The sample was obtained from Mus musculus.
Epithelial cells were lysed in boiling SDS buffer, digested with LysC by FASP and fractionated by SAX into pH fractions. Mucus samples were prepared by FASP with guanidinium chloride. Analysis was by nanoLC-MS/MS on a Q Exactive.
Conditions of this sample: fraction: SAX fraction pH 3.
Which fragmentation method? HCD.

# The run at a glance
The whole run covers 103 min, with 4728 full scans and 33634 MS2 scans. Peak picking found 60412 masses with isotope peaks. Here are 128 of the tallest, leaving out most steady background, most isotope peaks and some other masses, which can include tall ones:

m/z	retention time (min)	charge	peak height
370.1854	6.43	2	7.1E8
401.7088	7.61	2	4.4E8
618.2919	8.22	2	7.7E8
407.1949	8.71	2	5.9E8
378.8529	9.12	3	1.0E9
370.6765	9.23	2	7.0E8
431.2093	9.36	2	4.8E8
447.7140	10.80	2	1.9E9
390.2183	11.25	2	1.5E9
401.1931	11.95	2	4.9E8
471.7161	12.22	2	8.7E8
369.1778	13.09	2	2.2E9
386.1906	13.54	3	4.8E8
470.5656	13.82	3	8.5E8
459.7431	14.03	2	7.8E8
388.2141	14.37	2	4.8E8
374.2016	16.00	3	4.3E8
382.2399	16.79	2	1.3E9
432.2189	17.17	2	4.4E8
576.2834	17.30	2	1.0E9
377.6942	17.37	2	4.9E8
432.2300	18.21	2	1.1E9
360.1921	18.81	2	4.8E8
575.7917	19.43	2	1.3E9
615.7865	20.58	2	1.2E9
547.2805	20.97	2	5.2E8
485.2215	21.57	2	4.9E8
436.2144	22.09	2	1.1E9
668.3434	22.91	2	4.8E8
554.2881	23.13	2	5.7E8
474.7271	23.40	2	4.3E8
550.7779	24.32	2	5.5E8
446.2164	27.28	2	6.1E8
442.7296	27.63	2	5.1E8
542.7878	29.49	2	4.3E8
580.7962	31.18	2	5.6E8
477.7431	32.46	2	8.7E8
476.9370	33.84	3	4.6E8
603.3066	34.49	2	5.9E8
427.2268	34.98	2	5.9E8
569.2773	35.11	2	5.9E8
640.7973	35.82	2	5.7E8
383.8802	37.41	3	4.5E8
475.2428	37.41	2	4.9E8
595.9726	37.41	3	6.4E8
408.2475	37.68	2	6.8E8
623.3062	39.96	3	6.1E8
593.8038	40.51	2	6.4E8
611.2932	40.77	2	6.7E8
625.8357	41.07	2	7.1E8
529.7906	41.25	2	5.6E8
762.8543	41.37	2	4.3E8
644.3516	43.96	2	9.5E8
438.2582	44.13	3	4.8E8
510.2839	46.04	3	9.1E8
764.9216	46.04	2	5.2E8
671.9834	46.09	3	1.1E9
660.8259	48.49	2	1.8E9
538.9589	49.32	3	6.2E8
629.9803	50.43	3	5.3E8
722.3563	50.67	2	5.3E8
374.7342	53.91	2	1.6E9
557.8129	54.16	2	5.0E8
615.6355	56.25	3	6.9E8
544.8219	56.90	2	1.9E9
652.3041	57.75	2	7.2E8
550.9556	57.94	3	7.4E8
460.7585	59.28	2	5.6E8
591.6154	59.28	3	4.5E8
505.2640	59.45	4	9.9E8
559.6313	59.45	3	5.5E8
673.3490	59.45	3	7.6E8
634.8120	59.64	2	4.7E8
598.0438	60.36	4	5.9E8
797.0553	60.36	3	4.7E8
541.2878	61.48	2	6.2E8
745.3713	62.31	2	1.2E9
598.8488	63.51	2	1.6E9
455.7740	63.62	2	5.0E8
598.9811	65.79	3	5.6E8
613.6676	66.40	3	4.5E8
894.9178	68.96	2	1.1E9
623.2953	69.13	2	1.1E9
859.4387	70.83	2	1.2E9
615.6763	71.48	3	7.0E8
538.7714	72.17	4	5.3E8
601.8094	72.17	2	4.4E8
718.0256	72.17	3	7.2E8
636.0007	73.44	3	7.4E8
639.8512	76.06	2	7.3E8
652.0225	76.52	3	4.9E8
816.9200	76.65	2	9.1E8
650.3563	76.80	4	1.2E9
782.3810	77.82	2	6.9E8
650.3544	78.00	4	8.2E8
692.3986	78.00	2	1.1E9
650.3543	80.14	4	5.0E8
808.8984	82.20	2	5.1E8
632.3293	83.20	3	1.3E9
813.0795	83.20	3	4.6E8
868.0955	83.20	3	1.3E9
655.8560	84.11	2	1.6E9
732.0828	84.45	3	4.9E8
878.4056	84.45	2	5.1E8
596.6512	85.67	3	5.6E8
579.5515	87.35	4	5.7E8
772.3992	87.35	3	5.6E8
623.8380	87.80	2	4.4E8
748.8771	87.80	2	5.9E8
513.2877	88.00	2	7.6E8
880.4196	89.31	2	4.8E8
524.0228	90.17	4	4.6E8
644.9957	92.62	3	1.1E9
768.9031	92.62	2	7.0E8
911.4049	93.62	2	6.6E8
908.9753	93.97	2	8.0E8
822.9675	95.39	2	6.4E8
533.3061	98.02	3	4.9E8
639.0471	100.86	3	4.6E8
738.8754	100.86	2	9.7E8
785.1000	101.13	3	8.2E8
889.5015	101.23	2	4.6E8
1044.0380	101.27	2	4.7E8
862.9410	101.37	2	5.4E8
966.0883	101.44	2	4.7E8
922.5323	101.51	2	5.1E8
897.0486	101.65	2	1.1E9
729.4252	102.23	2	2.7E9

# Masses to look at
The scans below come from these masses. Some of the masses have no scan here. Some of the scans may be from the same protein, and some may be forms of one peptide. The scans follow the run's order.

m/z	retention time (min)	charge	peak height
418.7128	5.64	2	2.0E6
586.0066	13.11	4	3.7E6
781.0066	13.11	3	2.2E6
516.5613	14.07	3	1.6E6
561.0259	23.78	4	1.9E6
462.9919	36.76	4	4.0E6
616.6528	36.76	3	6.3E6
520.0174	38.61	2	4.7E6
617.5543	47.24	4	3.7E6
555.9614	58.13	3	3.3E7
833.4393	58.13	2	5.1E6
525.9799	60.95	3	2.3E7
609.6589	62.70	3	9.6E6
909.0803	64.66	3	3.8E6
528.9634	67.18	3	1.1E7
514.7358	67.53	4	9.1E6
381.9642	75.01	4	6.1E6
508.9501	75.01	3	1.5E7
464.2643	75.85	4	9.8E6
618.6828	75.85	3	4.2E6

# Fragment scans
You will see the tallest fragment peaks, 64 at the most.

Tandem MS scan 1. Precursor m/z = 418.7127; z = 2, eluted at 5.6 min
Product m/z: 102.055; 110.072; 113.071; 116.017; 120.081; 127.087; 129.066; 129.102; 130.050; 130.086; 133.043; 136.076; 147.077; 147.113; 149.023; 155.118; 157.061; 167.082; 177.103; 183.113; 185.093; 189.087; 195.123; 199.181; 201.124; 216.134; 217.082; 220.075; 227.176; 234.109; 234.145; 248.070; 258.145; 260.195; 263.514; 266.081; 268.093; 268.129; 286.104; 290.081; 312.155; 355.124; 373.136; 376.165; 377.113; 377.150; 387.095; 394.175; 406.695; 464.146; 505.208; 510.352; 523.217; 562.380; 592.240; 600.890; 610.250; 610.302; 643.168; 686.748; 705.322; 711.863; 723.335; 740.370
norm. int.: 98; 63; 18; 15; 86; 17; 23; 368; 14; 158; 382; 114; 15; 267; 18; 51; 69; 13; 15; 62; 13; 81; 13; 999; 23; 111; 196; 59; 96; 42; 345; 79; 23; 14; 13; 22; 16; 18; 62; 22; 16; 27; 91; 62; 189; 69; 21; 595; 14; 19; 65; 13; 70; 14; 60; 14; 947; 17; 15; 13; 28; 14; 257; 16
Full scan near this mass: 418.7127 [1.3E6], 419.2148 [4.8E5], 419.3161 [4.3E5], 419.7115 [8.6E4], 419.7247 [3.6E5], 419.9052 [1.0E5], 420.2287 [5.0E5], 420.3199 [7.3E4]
Peptide matches:
* IISEC(cam)SK 98%
Ion assignments:
- immonium E, 102.055
- y1-H2O, 129.102
- y1-NH3, 130.086
- immonium C(cam), 133.043
- y1, 147.113
- internal IS-H2O, 183.113
- internal SE-CO, 189.087
- a2, 199.181
- internal IS, 201.124
- y2-H2O, 216.134
- internal SE, 217.082
- internal C(cam)S-CO, 220.075
- b2, 227.176
- y2, 234.145
- internal C(cam)S, 248.070
- internal EC(cam), 290.081
- y3-H2O, 376.165
- internal SEC(cam), 377.113
- y3-NH3, 377.150
- y3, 394.175
- internal SEC(cam)S, 464.146
- y4-H2O, 505.208
- y4, 523.217
- y5-H2O, 592.240
- y5, 610.250
- y6-H2O, 705.322
- y6, 723.335

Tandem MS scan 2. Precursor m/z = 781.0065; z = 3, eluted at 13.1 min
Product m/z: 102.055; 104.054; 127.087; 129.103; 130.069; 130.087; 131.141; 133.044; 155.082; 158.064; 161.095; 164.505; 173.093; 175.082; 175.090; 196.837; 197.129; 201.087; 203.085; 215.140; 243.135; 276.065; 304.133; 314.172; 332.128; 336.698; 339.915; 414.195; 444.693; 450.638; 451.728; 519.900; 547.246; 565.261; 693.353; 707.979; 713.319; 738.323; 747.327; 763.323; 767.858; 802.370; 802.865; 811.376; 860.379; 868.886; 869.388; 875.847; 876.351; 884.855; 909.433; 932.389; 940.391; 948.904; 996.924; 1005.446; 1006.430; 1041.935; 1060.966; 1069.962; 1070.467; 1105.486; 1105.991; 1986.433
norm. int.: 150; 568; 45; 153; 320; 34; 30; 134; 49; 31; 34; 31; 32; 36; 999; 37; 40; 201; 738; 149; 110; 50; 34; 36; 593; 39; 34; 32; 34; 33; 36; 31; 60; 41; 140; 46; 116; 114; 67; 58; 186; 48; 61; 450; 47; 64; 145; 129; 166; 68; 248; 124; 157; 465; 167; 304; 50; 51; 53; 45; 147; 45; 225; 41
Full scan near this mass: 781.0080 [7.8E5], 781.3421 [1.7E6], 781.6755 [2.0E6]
Peptide matches:
* MAELC(cam)DSPREQDSESRTSDK 99%
Ion assignments:
- immonium E, 102.055
- immonium M, 104.054
- y1-H2O, 129.103
- y1-NH3, 130.087
- immonium C(cam), 133.044
- internal AE-CO, 173.093
- y3 2+, 175.090
- internal AE, 201.087
- b2, 203.085
- internal EL-CO, 215.140
- internal EL, 243.135
- internal C(cam)D, 276.065
- a3, 304.133
- internal AEL, 314.172
- b3, 332.128
- y6, 693.353
- internal PREQDS, 713.319
- y13 2+, 767.858
- y14-H2O 2+, 802.370
- y14-NH3 2+, 802.865
- y14 2+, 811.376
- y15-NH3 2+, 860.379
- y15 2+, 868.886
- y8, 909.433
- y16-NH3 2+, 940.391
- y16 2+, 948.904
- b17 2+, 996.924
- y17 2+, 1005.446
- y18-H2O 2+, 1060.966
- y18 2+, 1069.962
- y19 2+, 1105.486

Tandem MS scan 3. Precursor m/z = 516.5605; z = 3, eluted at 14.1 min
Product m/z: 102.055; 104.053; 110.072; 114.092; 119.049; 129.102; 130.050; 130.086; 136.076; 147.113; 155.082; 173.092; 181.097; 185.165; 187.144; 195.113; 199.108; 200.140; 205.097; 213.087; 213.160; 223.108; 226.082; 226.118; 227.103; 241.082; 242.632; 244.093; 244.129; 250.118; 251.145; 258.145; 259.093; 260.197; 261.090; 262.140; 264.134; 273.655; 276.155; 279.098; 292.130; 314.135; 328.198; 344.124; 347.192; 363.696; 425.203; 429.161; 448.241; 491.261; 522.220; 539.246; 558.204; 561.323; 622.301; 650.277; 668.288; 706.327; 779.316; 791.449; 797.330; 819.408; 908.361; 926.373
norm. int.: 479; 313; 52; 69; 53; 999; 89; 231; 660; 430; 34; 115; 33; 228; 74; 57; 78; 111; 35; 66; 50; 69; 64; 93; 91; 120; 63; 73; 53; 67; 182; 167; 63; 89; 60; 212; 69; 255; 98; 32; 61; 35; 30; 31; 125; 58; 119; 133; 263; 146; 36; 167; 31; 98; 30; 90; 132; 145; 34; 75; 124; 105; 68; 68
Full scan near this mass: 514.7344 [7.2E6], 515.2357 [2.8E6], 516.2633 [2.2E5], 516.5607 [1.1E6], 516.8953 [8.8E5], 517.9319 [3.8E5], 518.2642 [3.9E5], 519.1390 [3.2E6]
Peptide matches:
* AKQYMEEENYDK 99%
Ion assignments:
- immonium E, 102.055
- immonium M, 104.053
- y1-H2O, 129.102
- y1-NH3, 130.086
- immonium Y, 136.076
- y1, 147.113
- b2, 200.140
- y2-H2O, 244.129
- y2, 262.140
- b3, 328.198
- y3, 425.203
- b4, 491.261
- y4-NH3, 522.220
- y4, 539.246
- b5, 622.301
- y5-H2O, 650.277
- y5, 668.288
- y6-H2O, 779.316
- y6, 797.330
- y7-H2O, 908.361
- y7, 926.373

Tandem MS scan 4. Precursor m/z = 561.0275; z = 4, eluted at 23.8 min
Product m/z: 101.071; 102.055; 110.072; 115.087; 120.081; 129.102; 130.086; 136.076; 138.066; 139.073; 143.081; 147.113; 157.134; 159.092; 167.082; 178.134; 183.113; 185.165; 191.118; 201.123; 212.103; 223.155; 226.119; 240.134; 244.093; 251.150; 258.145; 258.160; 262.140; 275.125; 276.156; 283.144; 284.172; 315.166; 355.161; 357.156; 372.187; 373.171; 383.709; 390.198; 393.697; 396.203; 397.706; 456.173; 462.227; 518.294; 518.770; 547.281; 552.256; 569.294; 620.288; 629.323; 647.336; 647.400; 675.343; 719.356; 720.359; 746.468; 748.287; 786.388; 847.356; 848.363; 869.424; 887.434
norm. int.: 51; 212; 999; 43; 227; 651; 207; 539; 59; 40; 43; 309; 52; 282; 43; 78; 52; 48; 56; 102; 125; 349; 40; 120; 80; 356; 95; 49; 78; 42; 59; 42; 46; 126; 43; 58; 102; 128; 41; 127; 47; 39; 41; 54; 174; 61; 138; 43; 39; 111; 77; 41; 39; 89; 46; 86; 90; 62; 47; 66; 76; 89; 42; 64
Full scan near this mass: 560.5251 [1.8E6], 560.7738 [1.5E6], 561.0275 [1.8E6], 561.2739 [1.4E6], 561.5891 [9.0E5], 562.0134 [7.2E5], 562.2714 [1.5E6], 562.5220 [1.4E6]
Peptide matches:
* HLYSRHELTPNEDEKQDK with an M+2 precursor 98%
Ion assignments:
- immonium Q, 101.071
- immonium E, 102.055
- immonium H, 110.072
- y1-H2O, 129.102
- y1-NH3, 130.086
- immonium Y, 136.076
- y1, 147.113
- internal PN, 212.103
- a2, 223.155
- internal EK-H2O, 240.134
- internal NE, 244.093
- b2, 251.150
- internal EK, 258.145
- y2, 262.140
- y5-H2O 2+, 315.166
- y3-H2O, 372.187
- y3-NH3, 373.171
- y3, 390.198
- b3-H2O, 396.203
- b6 2+, 397.706
- internal PNED, 456.173
- b7 2+, 462.227
- y4, 518.294
- b8 2+, 518.770
- b9 2+, 569.294
- y5-H2O, 629.323
- y5, 647.336

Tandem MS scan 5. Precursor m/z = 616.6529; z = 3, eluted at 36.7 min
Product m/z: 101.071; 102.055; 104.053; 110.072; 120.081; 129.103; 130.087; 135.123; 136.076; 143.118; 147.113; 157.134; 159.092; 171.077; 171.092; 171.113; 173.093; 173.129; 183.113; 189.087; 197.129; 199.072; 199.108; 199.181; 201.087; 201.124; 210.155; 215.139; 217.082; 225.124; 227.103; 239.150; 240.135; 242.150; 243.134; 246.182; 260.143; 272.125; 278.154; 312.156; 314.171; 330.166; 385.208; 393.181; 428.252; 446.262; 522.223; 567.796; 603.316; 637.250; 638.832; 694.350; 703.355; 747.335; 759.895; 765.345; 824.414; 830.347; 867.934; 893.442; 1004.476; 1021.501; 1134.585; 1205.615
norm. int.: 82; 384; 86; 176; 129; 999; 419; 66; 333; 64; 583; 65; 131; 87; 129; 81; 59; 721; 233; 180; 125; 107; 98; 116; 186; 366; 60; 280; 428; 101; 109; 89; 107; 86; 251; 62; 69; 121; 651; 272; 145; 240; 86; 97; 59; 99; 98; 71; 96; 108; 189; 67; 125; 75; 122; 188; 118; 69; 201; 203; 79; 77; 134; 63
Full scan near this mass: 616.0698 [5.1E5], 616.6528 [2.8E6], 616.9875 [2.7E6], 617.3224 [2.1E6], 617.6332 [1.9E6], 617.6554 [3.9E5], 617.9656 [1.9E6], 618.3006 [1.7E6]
Peptide matches:
* ISELEAALQKKDEDMK 99%
Ion assignments:
- immonium Q, 101.071
- immonium E, 102.055
- immonium M, 104.053
- y1-H2O, 129.103
- y1-NH3, 130.087
- y1, 147.113
- internal EA-CO, 173.093
- a2, 173.129
- b2-H2O, 183.113
- internal SE-CO, 189.087
- internal SE-H2O, 199.072
- internal EA, 201.087
- b2, 201.124
- internal EL-CO, 215.139
- internal SE, 217.082
- internal EL-H2O, 225.124
- internal LQ, 242.150
- internal EL, 243.134
- y2-H2O, 260.143
- internal EAA, 272.125
- y2, 278.154
- b3-H2O, 312.156
- internal LEA, 314.171
- b3, 330.166
- internal LEAA, 385.208
- y3, 393.181
- y4, 522.223
- y9 2+, 567.796
- y10 2+, 603.316
- y5, 637.250
- y11 2+, 638.832
- y12-H2O 2+, 694.350
- y12 2+, 703.355
- y6-H2O, 747.335
- y13 2+, 759.895
- y6, 765.345
- y14 2+, 824.414
- y15 2+, 867.934
- y7, 893.442
- y8-NH3, 1004.476
- y8, 1021.501
- y9, 1134.585
- y10, 1205.615

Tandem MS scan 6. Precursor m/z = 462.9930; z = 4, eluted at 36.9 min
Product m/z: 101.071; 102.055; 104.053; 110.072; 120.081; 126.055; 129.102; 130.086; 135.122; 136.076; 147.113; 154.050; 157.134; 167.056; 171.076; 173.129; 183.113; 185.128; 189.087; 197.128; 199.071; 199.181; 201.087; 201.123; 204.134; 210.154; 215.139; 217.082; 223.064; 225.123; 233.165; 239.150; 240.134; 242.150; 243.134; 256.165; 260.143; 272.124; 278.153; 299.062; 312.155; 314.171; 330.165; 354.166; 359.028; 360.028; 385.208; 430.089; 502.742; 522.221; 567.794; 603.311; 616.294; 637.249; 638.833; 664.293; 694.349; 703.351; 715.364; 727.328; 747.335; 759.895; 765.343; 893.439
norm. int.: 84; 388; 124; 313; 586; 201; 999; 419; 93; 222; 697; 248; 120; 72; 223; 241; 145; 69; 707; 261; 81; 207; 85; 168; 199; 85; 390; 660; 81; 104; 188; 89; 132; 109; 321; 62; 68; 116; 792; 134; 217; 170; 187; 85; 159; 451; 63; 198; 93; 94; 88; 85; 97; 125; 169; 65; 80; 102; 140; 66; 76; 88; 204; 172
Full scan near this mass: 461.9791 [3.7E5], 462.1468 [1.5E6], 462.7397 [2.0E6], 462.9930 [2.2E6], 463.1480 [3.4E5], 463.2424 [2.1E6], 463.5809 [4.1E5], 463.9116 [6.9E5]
Peptide matches:
* ISELEAALQKKDEDMK with an M+1 precursor 99%
Ion assignments:
- immonium Q, 101.071
- immonium E, 102.055
- immonium M, 104.053
- y1-H2O, 129.102
- y1-NH3, 130.086
- y1, 147.113
- a2, 173.129
- b2-H2O, 183.113
- b2, 201.123
- internal AAL, 256.165
- y2-H2O, 260.143
- internal EAA, 272.124
- y2, 278.153
- b3-H2O, 312.155
- internal LEA, 314.171
- b3, 330.165
- internal LEAA, 385.208
- y8-NH3 2+, 502.742
- y4, 522.221
- y9 2+, 567.794
- y10 2+, 603.311
- y5, 637.249
- y11 2+, 638.833
- y12-H2O 2+, 694.349
- y12 2+, 703.351
- y6-H2O, 747.335
- y13 2+, 759.895
- y6, 765.343
- y7, 893.439

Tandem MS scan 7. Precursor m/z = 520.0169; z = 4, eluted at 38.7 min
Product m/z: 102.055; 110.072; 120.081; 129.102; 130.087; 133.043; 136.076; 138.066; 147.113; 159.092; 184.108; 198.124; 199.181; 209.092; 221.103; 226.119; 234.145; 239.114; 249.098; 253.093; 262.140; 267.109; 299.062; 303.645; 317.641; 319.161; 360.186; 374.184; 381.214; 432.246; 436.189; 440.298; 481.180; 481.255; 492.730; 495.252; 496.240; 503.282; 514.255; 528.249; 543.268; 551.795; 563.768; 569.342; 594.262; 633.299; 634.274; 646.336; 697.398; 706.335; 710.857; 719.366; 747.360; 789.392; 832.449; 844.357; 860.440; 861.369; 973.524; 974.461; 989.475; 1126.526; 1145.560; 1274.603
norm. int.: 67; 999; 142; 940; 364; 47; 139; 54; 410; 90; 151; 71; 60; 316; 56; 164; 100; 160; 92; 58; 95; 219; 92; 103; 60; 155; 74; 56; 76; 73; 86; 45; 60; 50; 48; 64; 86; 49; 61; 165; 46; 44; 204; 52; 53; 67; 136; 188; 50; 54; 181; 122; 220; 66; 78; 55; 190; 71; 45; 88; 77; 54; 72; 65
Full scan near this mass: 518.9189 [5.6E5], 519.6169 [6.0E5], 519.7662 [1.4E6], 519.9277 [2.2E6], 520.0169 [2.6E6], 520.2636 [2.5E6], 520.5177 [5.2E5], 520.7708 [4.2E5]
Peptide matches:
* NKPRGYC(cam)LIINNHDFSK with an M+1 precursor 99%
Ion assignments:
- immonium H, 110.072
- immonium F, 120.081
- y1-H2O, 129.102
- y1-NH3, 130.087
- immonium C(cam), 133.043
- immonium Y, 136.076
- y1, 147.113
- b2-NH3, 226.119
- y2, 234.145
- y3, 381.214
- internal NNHD, 481.180
- b8 2+, 495.252
- y4, 496.240
- b9 2+, 551.795
- y5, 633.299
- internal PRGYC(cam), 634.274
- internal PRGYC(cam)L, 747.360
- y7-NH3, 844.357
- y8, 974.461

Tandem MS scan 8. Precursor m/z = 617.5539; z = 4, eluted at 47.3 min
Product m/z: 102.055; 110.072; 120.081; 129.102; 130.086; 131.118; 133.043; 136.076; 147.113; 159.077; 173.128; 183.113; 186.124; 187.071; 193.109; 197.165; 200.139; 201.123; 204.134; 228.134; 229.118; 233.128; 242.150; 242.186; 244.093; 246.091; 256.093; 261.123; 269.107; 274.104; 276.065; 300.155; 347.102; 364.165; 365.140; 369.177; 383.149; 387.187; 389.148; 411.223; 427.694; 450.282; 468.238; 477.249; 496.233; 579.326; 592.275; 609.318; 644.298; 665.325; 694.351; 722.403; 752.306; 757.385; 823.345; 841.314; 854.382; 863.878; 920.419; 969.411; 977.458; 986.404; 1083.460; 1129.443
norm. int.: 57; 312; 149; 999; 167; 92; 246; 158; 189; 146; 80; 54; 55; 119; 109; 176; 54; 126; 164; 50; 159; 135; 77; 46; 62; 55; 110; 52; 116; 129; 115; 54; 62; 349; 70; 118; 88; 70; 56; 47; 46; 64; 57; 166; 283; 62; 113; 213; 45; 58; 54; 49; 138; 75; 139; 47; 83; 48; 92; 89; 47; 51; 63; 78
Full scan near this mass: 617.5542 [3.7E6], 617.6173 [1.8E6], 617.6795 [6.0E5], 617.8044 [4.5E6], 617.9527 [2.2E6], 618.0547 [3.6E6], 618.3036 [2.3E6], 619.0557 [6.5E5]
Peptide matches:
* KLDASILEDRDKPYAC(cam)DIC(cam)GK 99%
Ion assignments:
- immonium E, 102.055
- y1-H2O, 129.102
- y1-NH3, 130.086
- immonium C(cam), 133.043
- immonium Y, 136.076
- y1, 147.113
- y2-H2O, 186.124
- y2, 204.134
- b2, 242.186
- internal DAS-H2O, 256.093
- internal DAS, 274.104
- internal LDA, 300.155
- internal AC(cam)D, 347.102
- y3, 364.165
- internal LDAS, 387.187
- internal C(cam)DI, 389.148
- b4-NH3, 411.223
- y4, 477.249
- y5, 592.275
- y6, 752.306
- y7, 823.345
- y14 2+, 863.878
- y15 2+, 920.419
- y8, 986.404
- y9, 1083.460

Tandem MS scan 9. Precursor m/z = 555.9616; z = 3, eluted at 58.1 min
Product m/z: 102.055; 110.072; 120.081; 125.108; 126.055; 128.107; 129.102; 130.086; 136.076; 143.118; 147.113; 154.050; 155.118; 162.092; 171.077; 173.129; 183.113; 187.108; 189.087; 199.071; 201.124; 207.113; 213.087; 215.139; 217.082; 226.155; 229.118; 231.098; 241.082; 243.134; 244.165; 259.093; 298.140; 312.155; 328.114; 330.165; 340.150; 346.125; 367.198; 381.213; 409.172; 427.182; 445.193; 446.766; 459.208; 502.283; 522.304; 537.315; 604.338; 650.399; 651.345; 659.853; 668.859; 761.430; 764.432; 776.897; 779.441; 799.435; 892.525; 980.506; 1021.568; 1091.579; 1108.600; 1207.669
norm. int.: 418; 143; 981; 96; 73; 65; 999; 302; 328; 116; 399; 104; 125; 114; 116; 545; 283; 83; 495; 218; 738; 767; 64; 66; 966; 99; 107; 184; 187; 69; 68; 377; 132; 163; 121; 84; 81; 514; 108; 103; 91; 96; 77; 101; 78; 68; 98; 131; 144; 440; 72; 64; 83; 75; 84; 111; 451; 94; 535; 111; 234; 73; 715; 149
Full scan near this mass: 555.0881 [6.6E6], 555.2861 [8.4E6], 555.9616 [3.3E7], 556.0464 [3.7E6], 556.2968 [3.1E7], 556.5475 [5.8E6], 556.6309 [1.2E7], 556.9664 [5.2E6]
Peptide matches:
* LSEEVSELELRSFK 99%
Ion assignments:
- immonium E, 102.055
- immonium F, 120.081
- y1-H2O, 129.102
- y1-NH3, 130.086
- y1, 147.113
- a2, 173.129
- b2-H2O, 183.113
- internal VS, 187.108
- internal SE-CO, 189.087
- internal SE-H2O, 199.071
- b2, 201.124
- internal EL-CO, 215.139
- internal SE, 217.082
- internal EV, 229.118
- internal EE-CO, 231.098
- internal EE-H2O, 241.082
- internal EL, 243.134
- internal EE, 259.093
- b3-H2O, 312.155
- internal SEE-H2O, 328.114
- b3, 330.165
- internal SEE, 346.125
- y3, 381.213
- internal SEEV, 445.193
- y7 2+, 446.766
- b4, 459.208
- y8-H2O 2+, 502.283
- y4, 537.315
- y10 2+, 604.338
- y5, 650.399
- y11-H2O 2+, 659.853
- y11 2+, 668.859
- y6-H2O, 761.430
- y13 2+, 776.897
- y6, 779.441
- y7, 892.525
- y8, 1021.568
- y9-NH3, 1091.579
- y9, 1108.600
- y10, 1207.669

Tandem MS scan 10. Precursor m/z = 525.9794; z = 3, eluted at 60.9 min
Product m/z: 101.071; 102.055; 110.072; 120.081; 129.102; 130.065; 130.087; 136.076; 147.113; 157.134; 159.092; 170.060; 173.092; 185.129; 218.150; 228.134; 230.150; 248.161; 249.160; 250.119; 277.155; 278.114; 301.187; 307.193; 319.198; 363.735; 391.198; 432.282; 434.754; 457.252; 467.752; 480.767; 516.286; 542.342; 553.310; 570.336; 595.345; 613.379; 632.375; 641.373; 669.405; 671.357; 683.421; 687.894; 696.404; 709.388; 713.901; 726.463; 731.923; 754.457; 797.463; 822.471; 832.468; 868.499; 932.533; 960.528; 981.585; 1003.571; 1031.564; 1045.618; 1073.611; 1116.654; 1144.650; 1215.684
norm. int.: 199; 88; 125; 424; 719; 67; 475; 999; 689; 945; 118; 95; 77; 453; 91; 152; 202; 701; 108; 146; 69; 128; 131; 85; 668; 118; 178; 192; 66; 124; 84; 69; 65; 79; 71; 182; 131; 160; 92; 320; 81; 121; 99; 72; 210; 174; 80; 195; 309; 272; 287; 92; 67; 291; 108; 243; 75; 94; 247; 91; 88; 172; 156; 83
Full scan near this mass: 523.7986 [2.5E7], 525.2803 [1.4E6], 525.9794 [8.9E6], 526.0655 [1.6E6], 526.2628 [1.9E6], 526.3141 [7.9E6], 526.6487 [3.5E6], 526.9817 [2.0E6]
Peptide matches:
* LAQTRAILNYIATK 99%
Ion assignments:
- immonium Q, 101.071
- y1-H2O, 129.102
- y1-NH3, 130.087
- immonium Y, 136.076
- y1, 147.113
- a2, 157.134
- internal AT, 173.092
- b2, 185.129
- internal LN, 228.134
- y2-H2O, 230.150
- y2, 248.161
- internal YI-CO, 249.160
- internal NY-CO, 250.119
- internal YI, 277.155
- internal NY, 278.114
- y3-H2O, 301.187
- y3, 319.198
- internal LNY, 391.198
- y4, 432.282
- internal AQTR, 457.252
- a5, 542.342
- b5-NH3, 553.310
- b5, 570.336
- y5, 595.345
- a6, 613.379
- y11 2+, 632.375
- b6, 641.373
- y12-NH3 2+, 687.894
- y12 2+, 696.404
- y6, 709.388
- a7, 726.463
- y13 2+, 731.923
- b7, 754.457
- y7, 822.471
- b9, 981.585
- a10, 1116.654
- b10, 1144.650

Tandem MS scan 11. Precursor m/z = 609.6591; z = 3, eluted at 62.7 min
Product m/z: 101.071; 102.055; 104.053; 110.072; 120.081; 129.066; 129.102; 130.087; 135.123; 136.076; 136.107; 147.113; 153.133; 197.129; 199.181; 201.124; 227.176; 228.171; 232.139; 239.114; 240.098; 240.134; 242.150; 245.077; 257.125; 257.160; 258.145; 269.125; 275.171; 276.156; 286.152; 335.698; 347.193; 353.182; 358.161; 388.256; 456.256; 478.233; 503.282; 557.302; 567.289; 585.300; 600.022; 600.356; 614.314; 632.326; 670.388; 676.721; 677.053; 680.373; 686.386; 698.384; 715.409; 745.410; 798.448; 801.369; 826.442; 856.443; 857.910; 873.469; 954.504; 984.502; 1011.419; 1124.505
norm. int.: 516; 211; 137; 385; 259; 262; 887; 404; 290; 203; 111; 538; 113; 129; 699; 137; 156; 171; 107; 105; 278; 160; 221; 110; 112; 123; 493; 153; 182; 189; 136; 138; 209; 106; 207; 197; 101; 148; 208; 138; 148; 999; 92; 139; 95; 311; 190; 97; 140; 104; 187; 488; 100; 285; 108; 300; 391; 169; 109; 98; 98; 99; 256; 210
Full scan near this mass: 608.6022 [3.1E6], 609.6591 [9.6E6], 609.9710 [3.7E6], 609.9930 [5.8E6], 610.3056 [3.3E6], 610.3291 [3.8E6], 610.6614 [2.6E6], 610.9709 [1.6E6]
Peptide matches:
* ERIGELQQQIEDLQK 99%
Ion assignments:
- immonium Q, 101.071
- a1, 102.055
- y1-H2O, 129.102
- y1-NH3, 130.087
- y1, 147.113
- internal LQ, 242.150
- internal ED, 245.077
- internal QQ, 257.125
- y2-H2O, 257.160
- y2-NH3, 258.145
- b2-NH3, 269.125
- y2, 275.171
- b2, 286.152
- internal IED, 358.161
- y3, 388.256
- b4, 456.256
- y4, 503.282
- a5, 557.302
- b5-H2O, 567.289
- b5, 585.300
- y5-H2O, 614.314
- y5, 632.326
- a6, 670.388
- b6-H2O, 680.373
- b6, 698.384
- y6, 745.410
- a7, 798.448
- b7, 826.442
- y7-NH3, 856.443
- y7, 873.469
- b8, 954.504
- y8-NH3, 984.502

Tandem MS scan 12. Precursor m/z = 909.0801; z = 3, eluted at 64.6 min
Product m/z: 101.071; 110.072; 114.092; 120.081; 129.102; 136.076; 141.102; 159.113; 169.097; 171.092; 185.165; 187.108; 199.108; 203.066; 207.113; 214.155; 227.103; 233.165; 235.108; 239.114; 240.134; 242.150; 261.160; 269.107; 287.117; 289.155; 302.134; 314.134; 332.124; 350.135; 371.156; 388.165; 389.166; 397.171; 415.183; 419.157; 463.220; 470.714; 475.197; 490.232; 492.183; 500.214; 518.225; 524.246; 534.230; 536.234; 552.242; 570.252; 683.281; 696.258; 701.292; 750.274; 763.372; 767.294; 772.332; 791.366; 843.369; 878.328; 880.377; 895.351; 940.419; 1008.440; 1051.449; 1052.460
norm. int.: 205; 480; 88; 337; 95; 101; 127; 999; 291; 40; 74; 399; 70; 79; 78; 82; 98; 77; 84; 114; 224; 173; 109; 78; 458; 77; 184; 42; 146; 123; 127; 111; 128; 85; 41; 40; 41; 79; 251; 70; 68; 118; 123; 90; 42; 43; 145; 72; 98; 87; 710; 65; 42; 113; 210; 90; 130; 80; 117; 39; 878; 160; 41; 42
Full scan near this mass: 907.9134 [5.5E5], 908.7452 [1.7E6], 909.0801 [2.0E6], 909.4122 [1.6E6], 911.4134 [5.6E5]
Peptide matches:
* SVDSFLQADGHEEQLQPAAPESTHM with an M+1 precursor 90%
Ion assignments:
- immonium Q, 101.071
- immonium H, 110.072
- immonium F, 120.081
- a2, 159.113
- b2-H2O, 169.097
- b2, 187.108
- internal PE-CO, 199.108
- internal DS, 203.066
- internal SF-CO, 207.113
- internal LQ-CO, 214.155
- internal PE, 227.103
- internal FL-CO, 233.165
- internal SF, 235.108
- internal TH, 239.114
- internal PAA, 240.134
- internal LQ, 242.150
- internal FL, 261.160
- y2-H2O, 269.107
- y2, 287.117
- b3, 302.134
- internal PES, 314.134
- internal DSF-H2O, 332.124
- internal DSF, 350.135
- b4-H2O, 371.156
- y3, 388.165
- b4, 389.166
- internal PEST, 415.183
- internal DSFL, 463.220
- y9 2+, 470.714
- y4, 475.197
- b5-H2O, 518.225
- b5, 536.234
- internal PESTH, 552.242
- y6-H2O, 683.281
- y6, 701.292
- y7, 772.332
- y8, 843.369
- y9, 940.419
- y10-NH3, 1051.449
- y10-NH3 iso1, 1052.460

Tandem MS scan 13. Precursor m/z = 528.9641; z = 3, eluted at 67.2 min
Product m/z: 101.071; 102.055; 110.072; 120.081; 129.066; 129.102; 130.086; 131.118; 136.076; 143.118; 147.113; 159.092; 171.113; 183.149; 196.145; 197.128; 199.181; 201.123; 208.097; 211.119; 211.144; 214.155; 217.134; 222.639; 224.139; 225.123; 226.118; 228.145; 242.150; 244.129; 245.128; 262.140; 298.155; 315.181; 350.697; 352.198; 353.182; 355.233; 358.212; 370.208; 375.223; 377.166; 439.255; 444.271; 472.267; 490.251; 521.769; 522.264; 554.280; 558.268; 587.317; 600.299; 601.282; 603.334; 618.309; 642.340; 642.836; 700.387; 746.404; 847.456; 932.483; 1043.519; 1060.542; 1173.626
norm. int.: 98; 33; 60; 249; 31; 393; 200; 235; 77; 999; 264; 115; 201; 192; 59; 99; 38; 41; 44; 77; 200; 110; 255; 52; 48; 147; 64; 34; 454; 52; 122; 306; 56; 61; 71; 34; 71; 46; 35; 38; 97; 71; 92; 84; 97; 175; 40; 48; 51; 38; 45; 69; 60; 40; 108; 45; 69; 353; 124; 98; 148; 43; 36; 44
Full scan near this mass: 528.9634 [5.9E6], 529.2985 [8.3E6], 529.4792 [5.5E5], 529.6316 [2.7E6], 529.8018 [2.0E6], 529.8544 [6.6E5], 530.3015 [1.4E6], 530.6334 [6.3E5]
Peptide matches:
* GLLQLQWKQDLDK 99%
Ion assignments:
- immonium Q, 101.071
- y1-H2O, 129.102
- y1-NH3, 130.086
- a2, 143.118
- y1, 147.113
- immonium W, 159.092
- b2, 171.113
- internal LQ-CO, 214.155
- internal LQ, 242.150
- y2-H2O, 244.129
- y2, 262.140
- internal WK, 315.181
- internal LLQ, 355.233
- internal QLQ, 370.208
- y3, 375.223
- y4, 490.251
- y8-H2O 2+, 521.769
- y8-NH3 2+, 522.264
- internal WKQD, 558.268
- y9 2+, 587.317
- y5-H2O, 600.299
- y5-NH3, 601.282
- y5, 618.309
- y10-H2O 2+, 642.340
- y10-NH3 2+, 642.836
- y6, 746.404
- y7, 932.483
- y8-NH3, 1043.519
- y8, 1060.542
- y9, 1173.626
Probable second peptide in the scan: LPFPIIDDK (2+), giving b2 211.144, b3 358.212, y3 377.166, y5 603.334, y6 700.387, y7 847.456

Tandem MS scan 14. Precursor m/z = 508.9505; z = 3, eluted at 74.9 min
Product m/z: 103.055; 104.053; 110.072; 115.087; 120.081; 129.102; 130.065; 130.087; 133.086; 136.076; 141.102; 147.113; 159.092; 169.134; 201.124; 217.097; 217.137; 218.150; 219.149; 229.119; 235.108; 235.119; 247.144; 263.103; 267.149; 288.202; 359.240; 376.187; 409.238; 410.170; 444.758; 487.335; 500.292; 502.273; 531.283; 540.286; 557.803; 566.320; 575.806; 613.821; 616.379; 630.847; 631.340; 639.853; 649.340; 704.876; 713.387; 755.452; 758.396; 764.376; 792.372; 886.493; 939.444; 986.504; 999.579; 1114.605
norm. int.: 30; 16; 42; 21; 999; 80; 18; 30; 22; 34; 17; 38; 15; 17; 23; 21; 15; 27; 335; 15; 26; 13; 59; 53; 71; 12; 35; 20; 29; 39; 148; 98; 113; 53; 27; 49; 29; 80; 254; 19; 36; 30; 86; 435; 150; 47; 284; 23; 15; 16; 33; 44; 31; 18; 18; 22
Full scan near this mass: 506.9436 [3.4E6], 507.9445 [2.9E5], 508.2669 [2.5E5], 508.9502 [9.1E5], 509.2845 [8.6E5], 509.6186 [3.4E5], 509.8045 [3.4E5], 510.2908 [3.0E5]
Peptide matches:
* VFFDLMREIRAK 99%
Ion assignments:
- immonium M, 104.053
- immonium F, 120.081
- y1-H2O, 129.102
- y1-NH3, 130.087
- y1, 147.113
- y2-NH3, 201.124
- y2, 218.150
- a2, 219.149
- internal DL, 229.119
- internal FD-CO, 235.108
- b2, 247.144
- internal FD, 263.103
- internal FDL, 376.187
- internal FFD, 410.170
- y4, 487.335
- y8-NH3 2+, 500.292
- y9-NH3 2+, 557.803
- y9 2+, 566.320
- y5, 616.379
- y10-H2O 2+, 630.847
- y10-NH3 2+, 631.340
- y10 2+, 639.853
- y11-NH3 2+, 704.876
- y11 2+, 713.387
- y6-NH3, 755.452
- y7-NH3, 886.493
- y8-NH3, 999.579
- y9-NH3, 1114.605

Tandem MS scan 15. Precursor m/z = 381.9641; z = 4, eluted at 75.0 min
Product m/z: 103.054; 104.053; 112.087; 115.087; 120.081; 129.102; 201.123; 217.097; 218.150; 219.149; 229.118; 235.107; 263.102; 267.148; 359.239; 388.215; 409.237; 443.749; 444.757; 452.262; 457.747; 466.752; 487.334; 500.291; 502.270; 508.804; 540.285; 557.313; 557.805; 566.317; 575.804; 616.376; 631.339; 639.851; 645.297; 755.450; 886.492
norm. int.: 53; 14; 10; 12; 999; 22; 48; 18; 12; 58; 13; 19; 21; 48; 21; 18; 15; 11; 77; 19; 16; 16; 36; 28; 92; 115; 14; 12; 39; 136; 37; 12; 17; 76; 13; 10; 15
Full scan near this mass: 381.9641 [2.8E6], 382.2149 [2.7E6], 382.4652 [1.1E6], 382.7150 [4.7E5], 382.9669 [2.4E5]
Same neutral mass as scan 14, at another charge and at about the same time. Recurring here: scan 14's y2, y4, y5, y9 2+ and y10 2+.
Peptide matches:
* VFFDLMREIRAK 99%
Ion assignments:
- immonium M, 104.053
- immonium R-NH3, 112.087
- immonium F, 120.081
- y1-H2O, 129.102
- y2-NH3, 201.123
- y2, 218.150
- a2, 219.149
- internal DL, 229.118
- internal FD-CO, 235.107
- internal FD, 263.102
- y7-NH3 2+, 443.749
- y7 2+, 452.262
- y4, 487.334
- y8-NH3 2+, 500.291
- y8 2+, 508.804
- y9-H2O 2+, 557.313
- y9-NH3 2+, 557.805
- y9 2+, 566.317
- y5, 616.376
- y10-NH3 2+, 631.339
- y10 2+, 639.851
- y6-NH3, 755.450
- y7-NH3, 886.492

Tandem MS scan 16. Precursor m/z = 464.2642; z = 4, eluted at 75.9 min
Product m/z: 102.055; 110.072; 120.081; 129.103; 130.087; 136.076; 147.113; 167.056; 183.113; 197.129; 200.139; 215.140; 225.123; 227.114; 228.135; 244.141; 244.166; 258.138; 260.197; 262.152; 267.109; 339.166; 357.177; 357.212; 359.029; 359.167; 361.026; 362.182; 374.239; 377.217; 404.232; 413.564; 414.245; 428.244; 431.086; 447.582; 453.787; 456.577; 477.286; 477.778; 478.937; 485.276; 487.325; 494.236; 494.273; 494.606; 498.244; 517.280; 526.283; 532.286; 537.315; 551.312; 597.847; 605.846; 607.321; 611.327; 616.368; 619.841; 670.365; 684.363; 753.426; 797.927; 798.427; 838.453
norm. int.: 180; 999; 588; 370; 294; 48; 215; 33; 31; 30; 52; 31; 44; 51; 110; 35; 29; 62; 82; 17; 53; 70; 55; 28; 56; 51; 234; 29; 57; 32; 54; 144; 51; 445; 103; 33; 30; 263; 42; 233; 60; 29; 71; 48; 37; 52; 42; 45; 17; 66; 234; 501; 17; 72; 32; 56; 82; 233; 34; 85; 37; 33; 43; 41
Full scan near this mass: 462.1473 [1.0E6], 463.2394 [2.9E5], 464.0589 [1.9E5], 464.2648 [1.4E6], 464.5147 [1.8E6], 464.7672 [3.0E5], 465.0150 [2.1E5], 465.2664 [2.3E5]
Peptide matches:
* SRDRILNVFHELNLK 99%
Ion assignments:
- immonium E, 102.055
- immonium H, 110.072
- immonium F, 120.081
- y1-H2O, 129.103
- y1-NH3, 130.087
- y1, 147.113
- internal LN-CO, 200.139
- b2-NH3, 227.114
- internal LN, 228.135
- b2, 244.141
- y4 2+, 244.166
- b4 2+, 258.138
- y2, 260.197
- internal HE, 267.109
- internal ELN-H2O, 339.166
- internal ELN, 357.177
- y3-NH3, 357.212
- b3, 359.167
- y3, 374.239
- y6 2+, 377.217
- b10 3+, 413.564
- b7 2+, 428.244
- b11 3+, 456.577
- b8 2+, 477.778
- y4, 487.325
- internal HELN, 494.236
- b12 3+, 494.273
- b12 3+ iso1, 494.606
- b4-NH3, 498.244
- b13 3+, 532.286
- b9 2+, 551.312
- b5-NH3, 611.327
- y5, 616.368
- b10 2+, 619.841
- b11 2+, 684.363
- y6, 753.426
- b13 2+, 797.927
- b13 2+ iso1, 798.427
- b7-NH3, 838.453

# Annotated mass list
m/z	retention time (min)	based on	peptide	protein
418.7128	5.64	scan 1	IISEC(cam)SK	Tomm70 (or a close relative)
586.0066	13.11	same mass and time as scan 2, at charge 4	MAELC(cam)DSPREQDSESRTSDK	Casp8
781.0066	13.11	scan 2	MAELC(cam)DSPREQDSESRTSDK	Casp8
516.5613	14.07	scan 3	AKQYMEEENYDK	Tomm70
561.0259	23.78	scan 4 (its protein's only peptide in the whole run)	HLYSRHELTPNEDEKQDK with an M+2 precursor	Slc9a3 (rests on one peptide)
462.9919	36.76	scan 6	ISELEAALQKKDEDMK with an M+1 precursor	Hook1
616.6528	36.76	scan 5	ISELEAALQKKDEDMK	Hook1
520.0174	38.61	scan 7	NKPRGYC(cam)LIINNHDFSK with an M+1 precursor	Casp8
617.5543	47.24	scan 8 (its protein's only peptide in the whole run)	KLDASILEDRDKPYAC(cam)DIC(cam)GK	Dpf2 (rests on one peptide)
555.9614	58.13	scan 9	LSEEVSELELRSFK	Casp8
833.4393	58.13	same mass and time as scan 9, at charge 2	LSEEVSELELRSFK	Casp8
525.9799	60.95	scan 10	LAQTRAILNYIATK	Gsta1
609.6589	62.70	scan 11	ERIGELQQQIEDLQK	Hook1
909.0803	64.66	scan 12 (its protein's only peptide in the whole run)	SVDSFLQADGHEEQLQPAAPESTHM with an M+1 precursor	Slc9a3 (rests on one peptide)
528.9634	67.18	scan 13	GLLQLQWKQDLDK	Tomm70
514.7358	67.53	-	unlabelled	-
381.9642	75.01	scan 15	VFFDLMREIRAK	Ralb
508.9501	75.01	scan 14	VFFDLMREIRAK	Ralb
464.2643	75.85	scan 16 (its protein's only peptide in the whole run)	SRDRILNVFHELNLK	Slc9a3 (rests on one peptide)
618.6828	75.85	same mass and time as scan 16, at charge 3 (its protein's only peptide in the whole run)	SRDRILNVFHELNLK	Slc9a3 (rests on one peptide)

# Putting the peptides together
- Scans 1, 3 and 13: 3 peptides of Mitochondrial import receptor subunit TOM70 (Tomm70, Q9CZW5). These scans cover residues 304-322 and 520-532 of its 611 residues. 1 of the peptides could also come from a close relative.
- Scans 2, 7 and 9: 3 peptides of Caspase-8 (Casp8, O89110). These scans cover residues 108-121, 207-226 and 232-248 of its 480 residues.
- Scans 4, 12 and 16: 3 peptides of Sodium/hydrogen exchanger 3 (Slc9a3, G3X939). These scans cover residues 522-536, 629-646 and 805-829 of its 829 residues.
- Scans 5, 6 and 11: 2 peptides of Protein Hook homolog 1 (Hook1, Q8BIL5). These scans cover residues 515-529 and 585-600 of its 728 residues.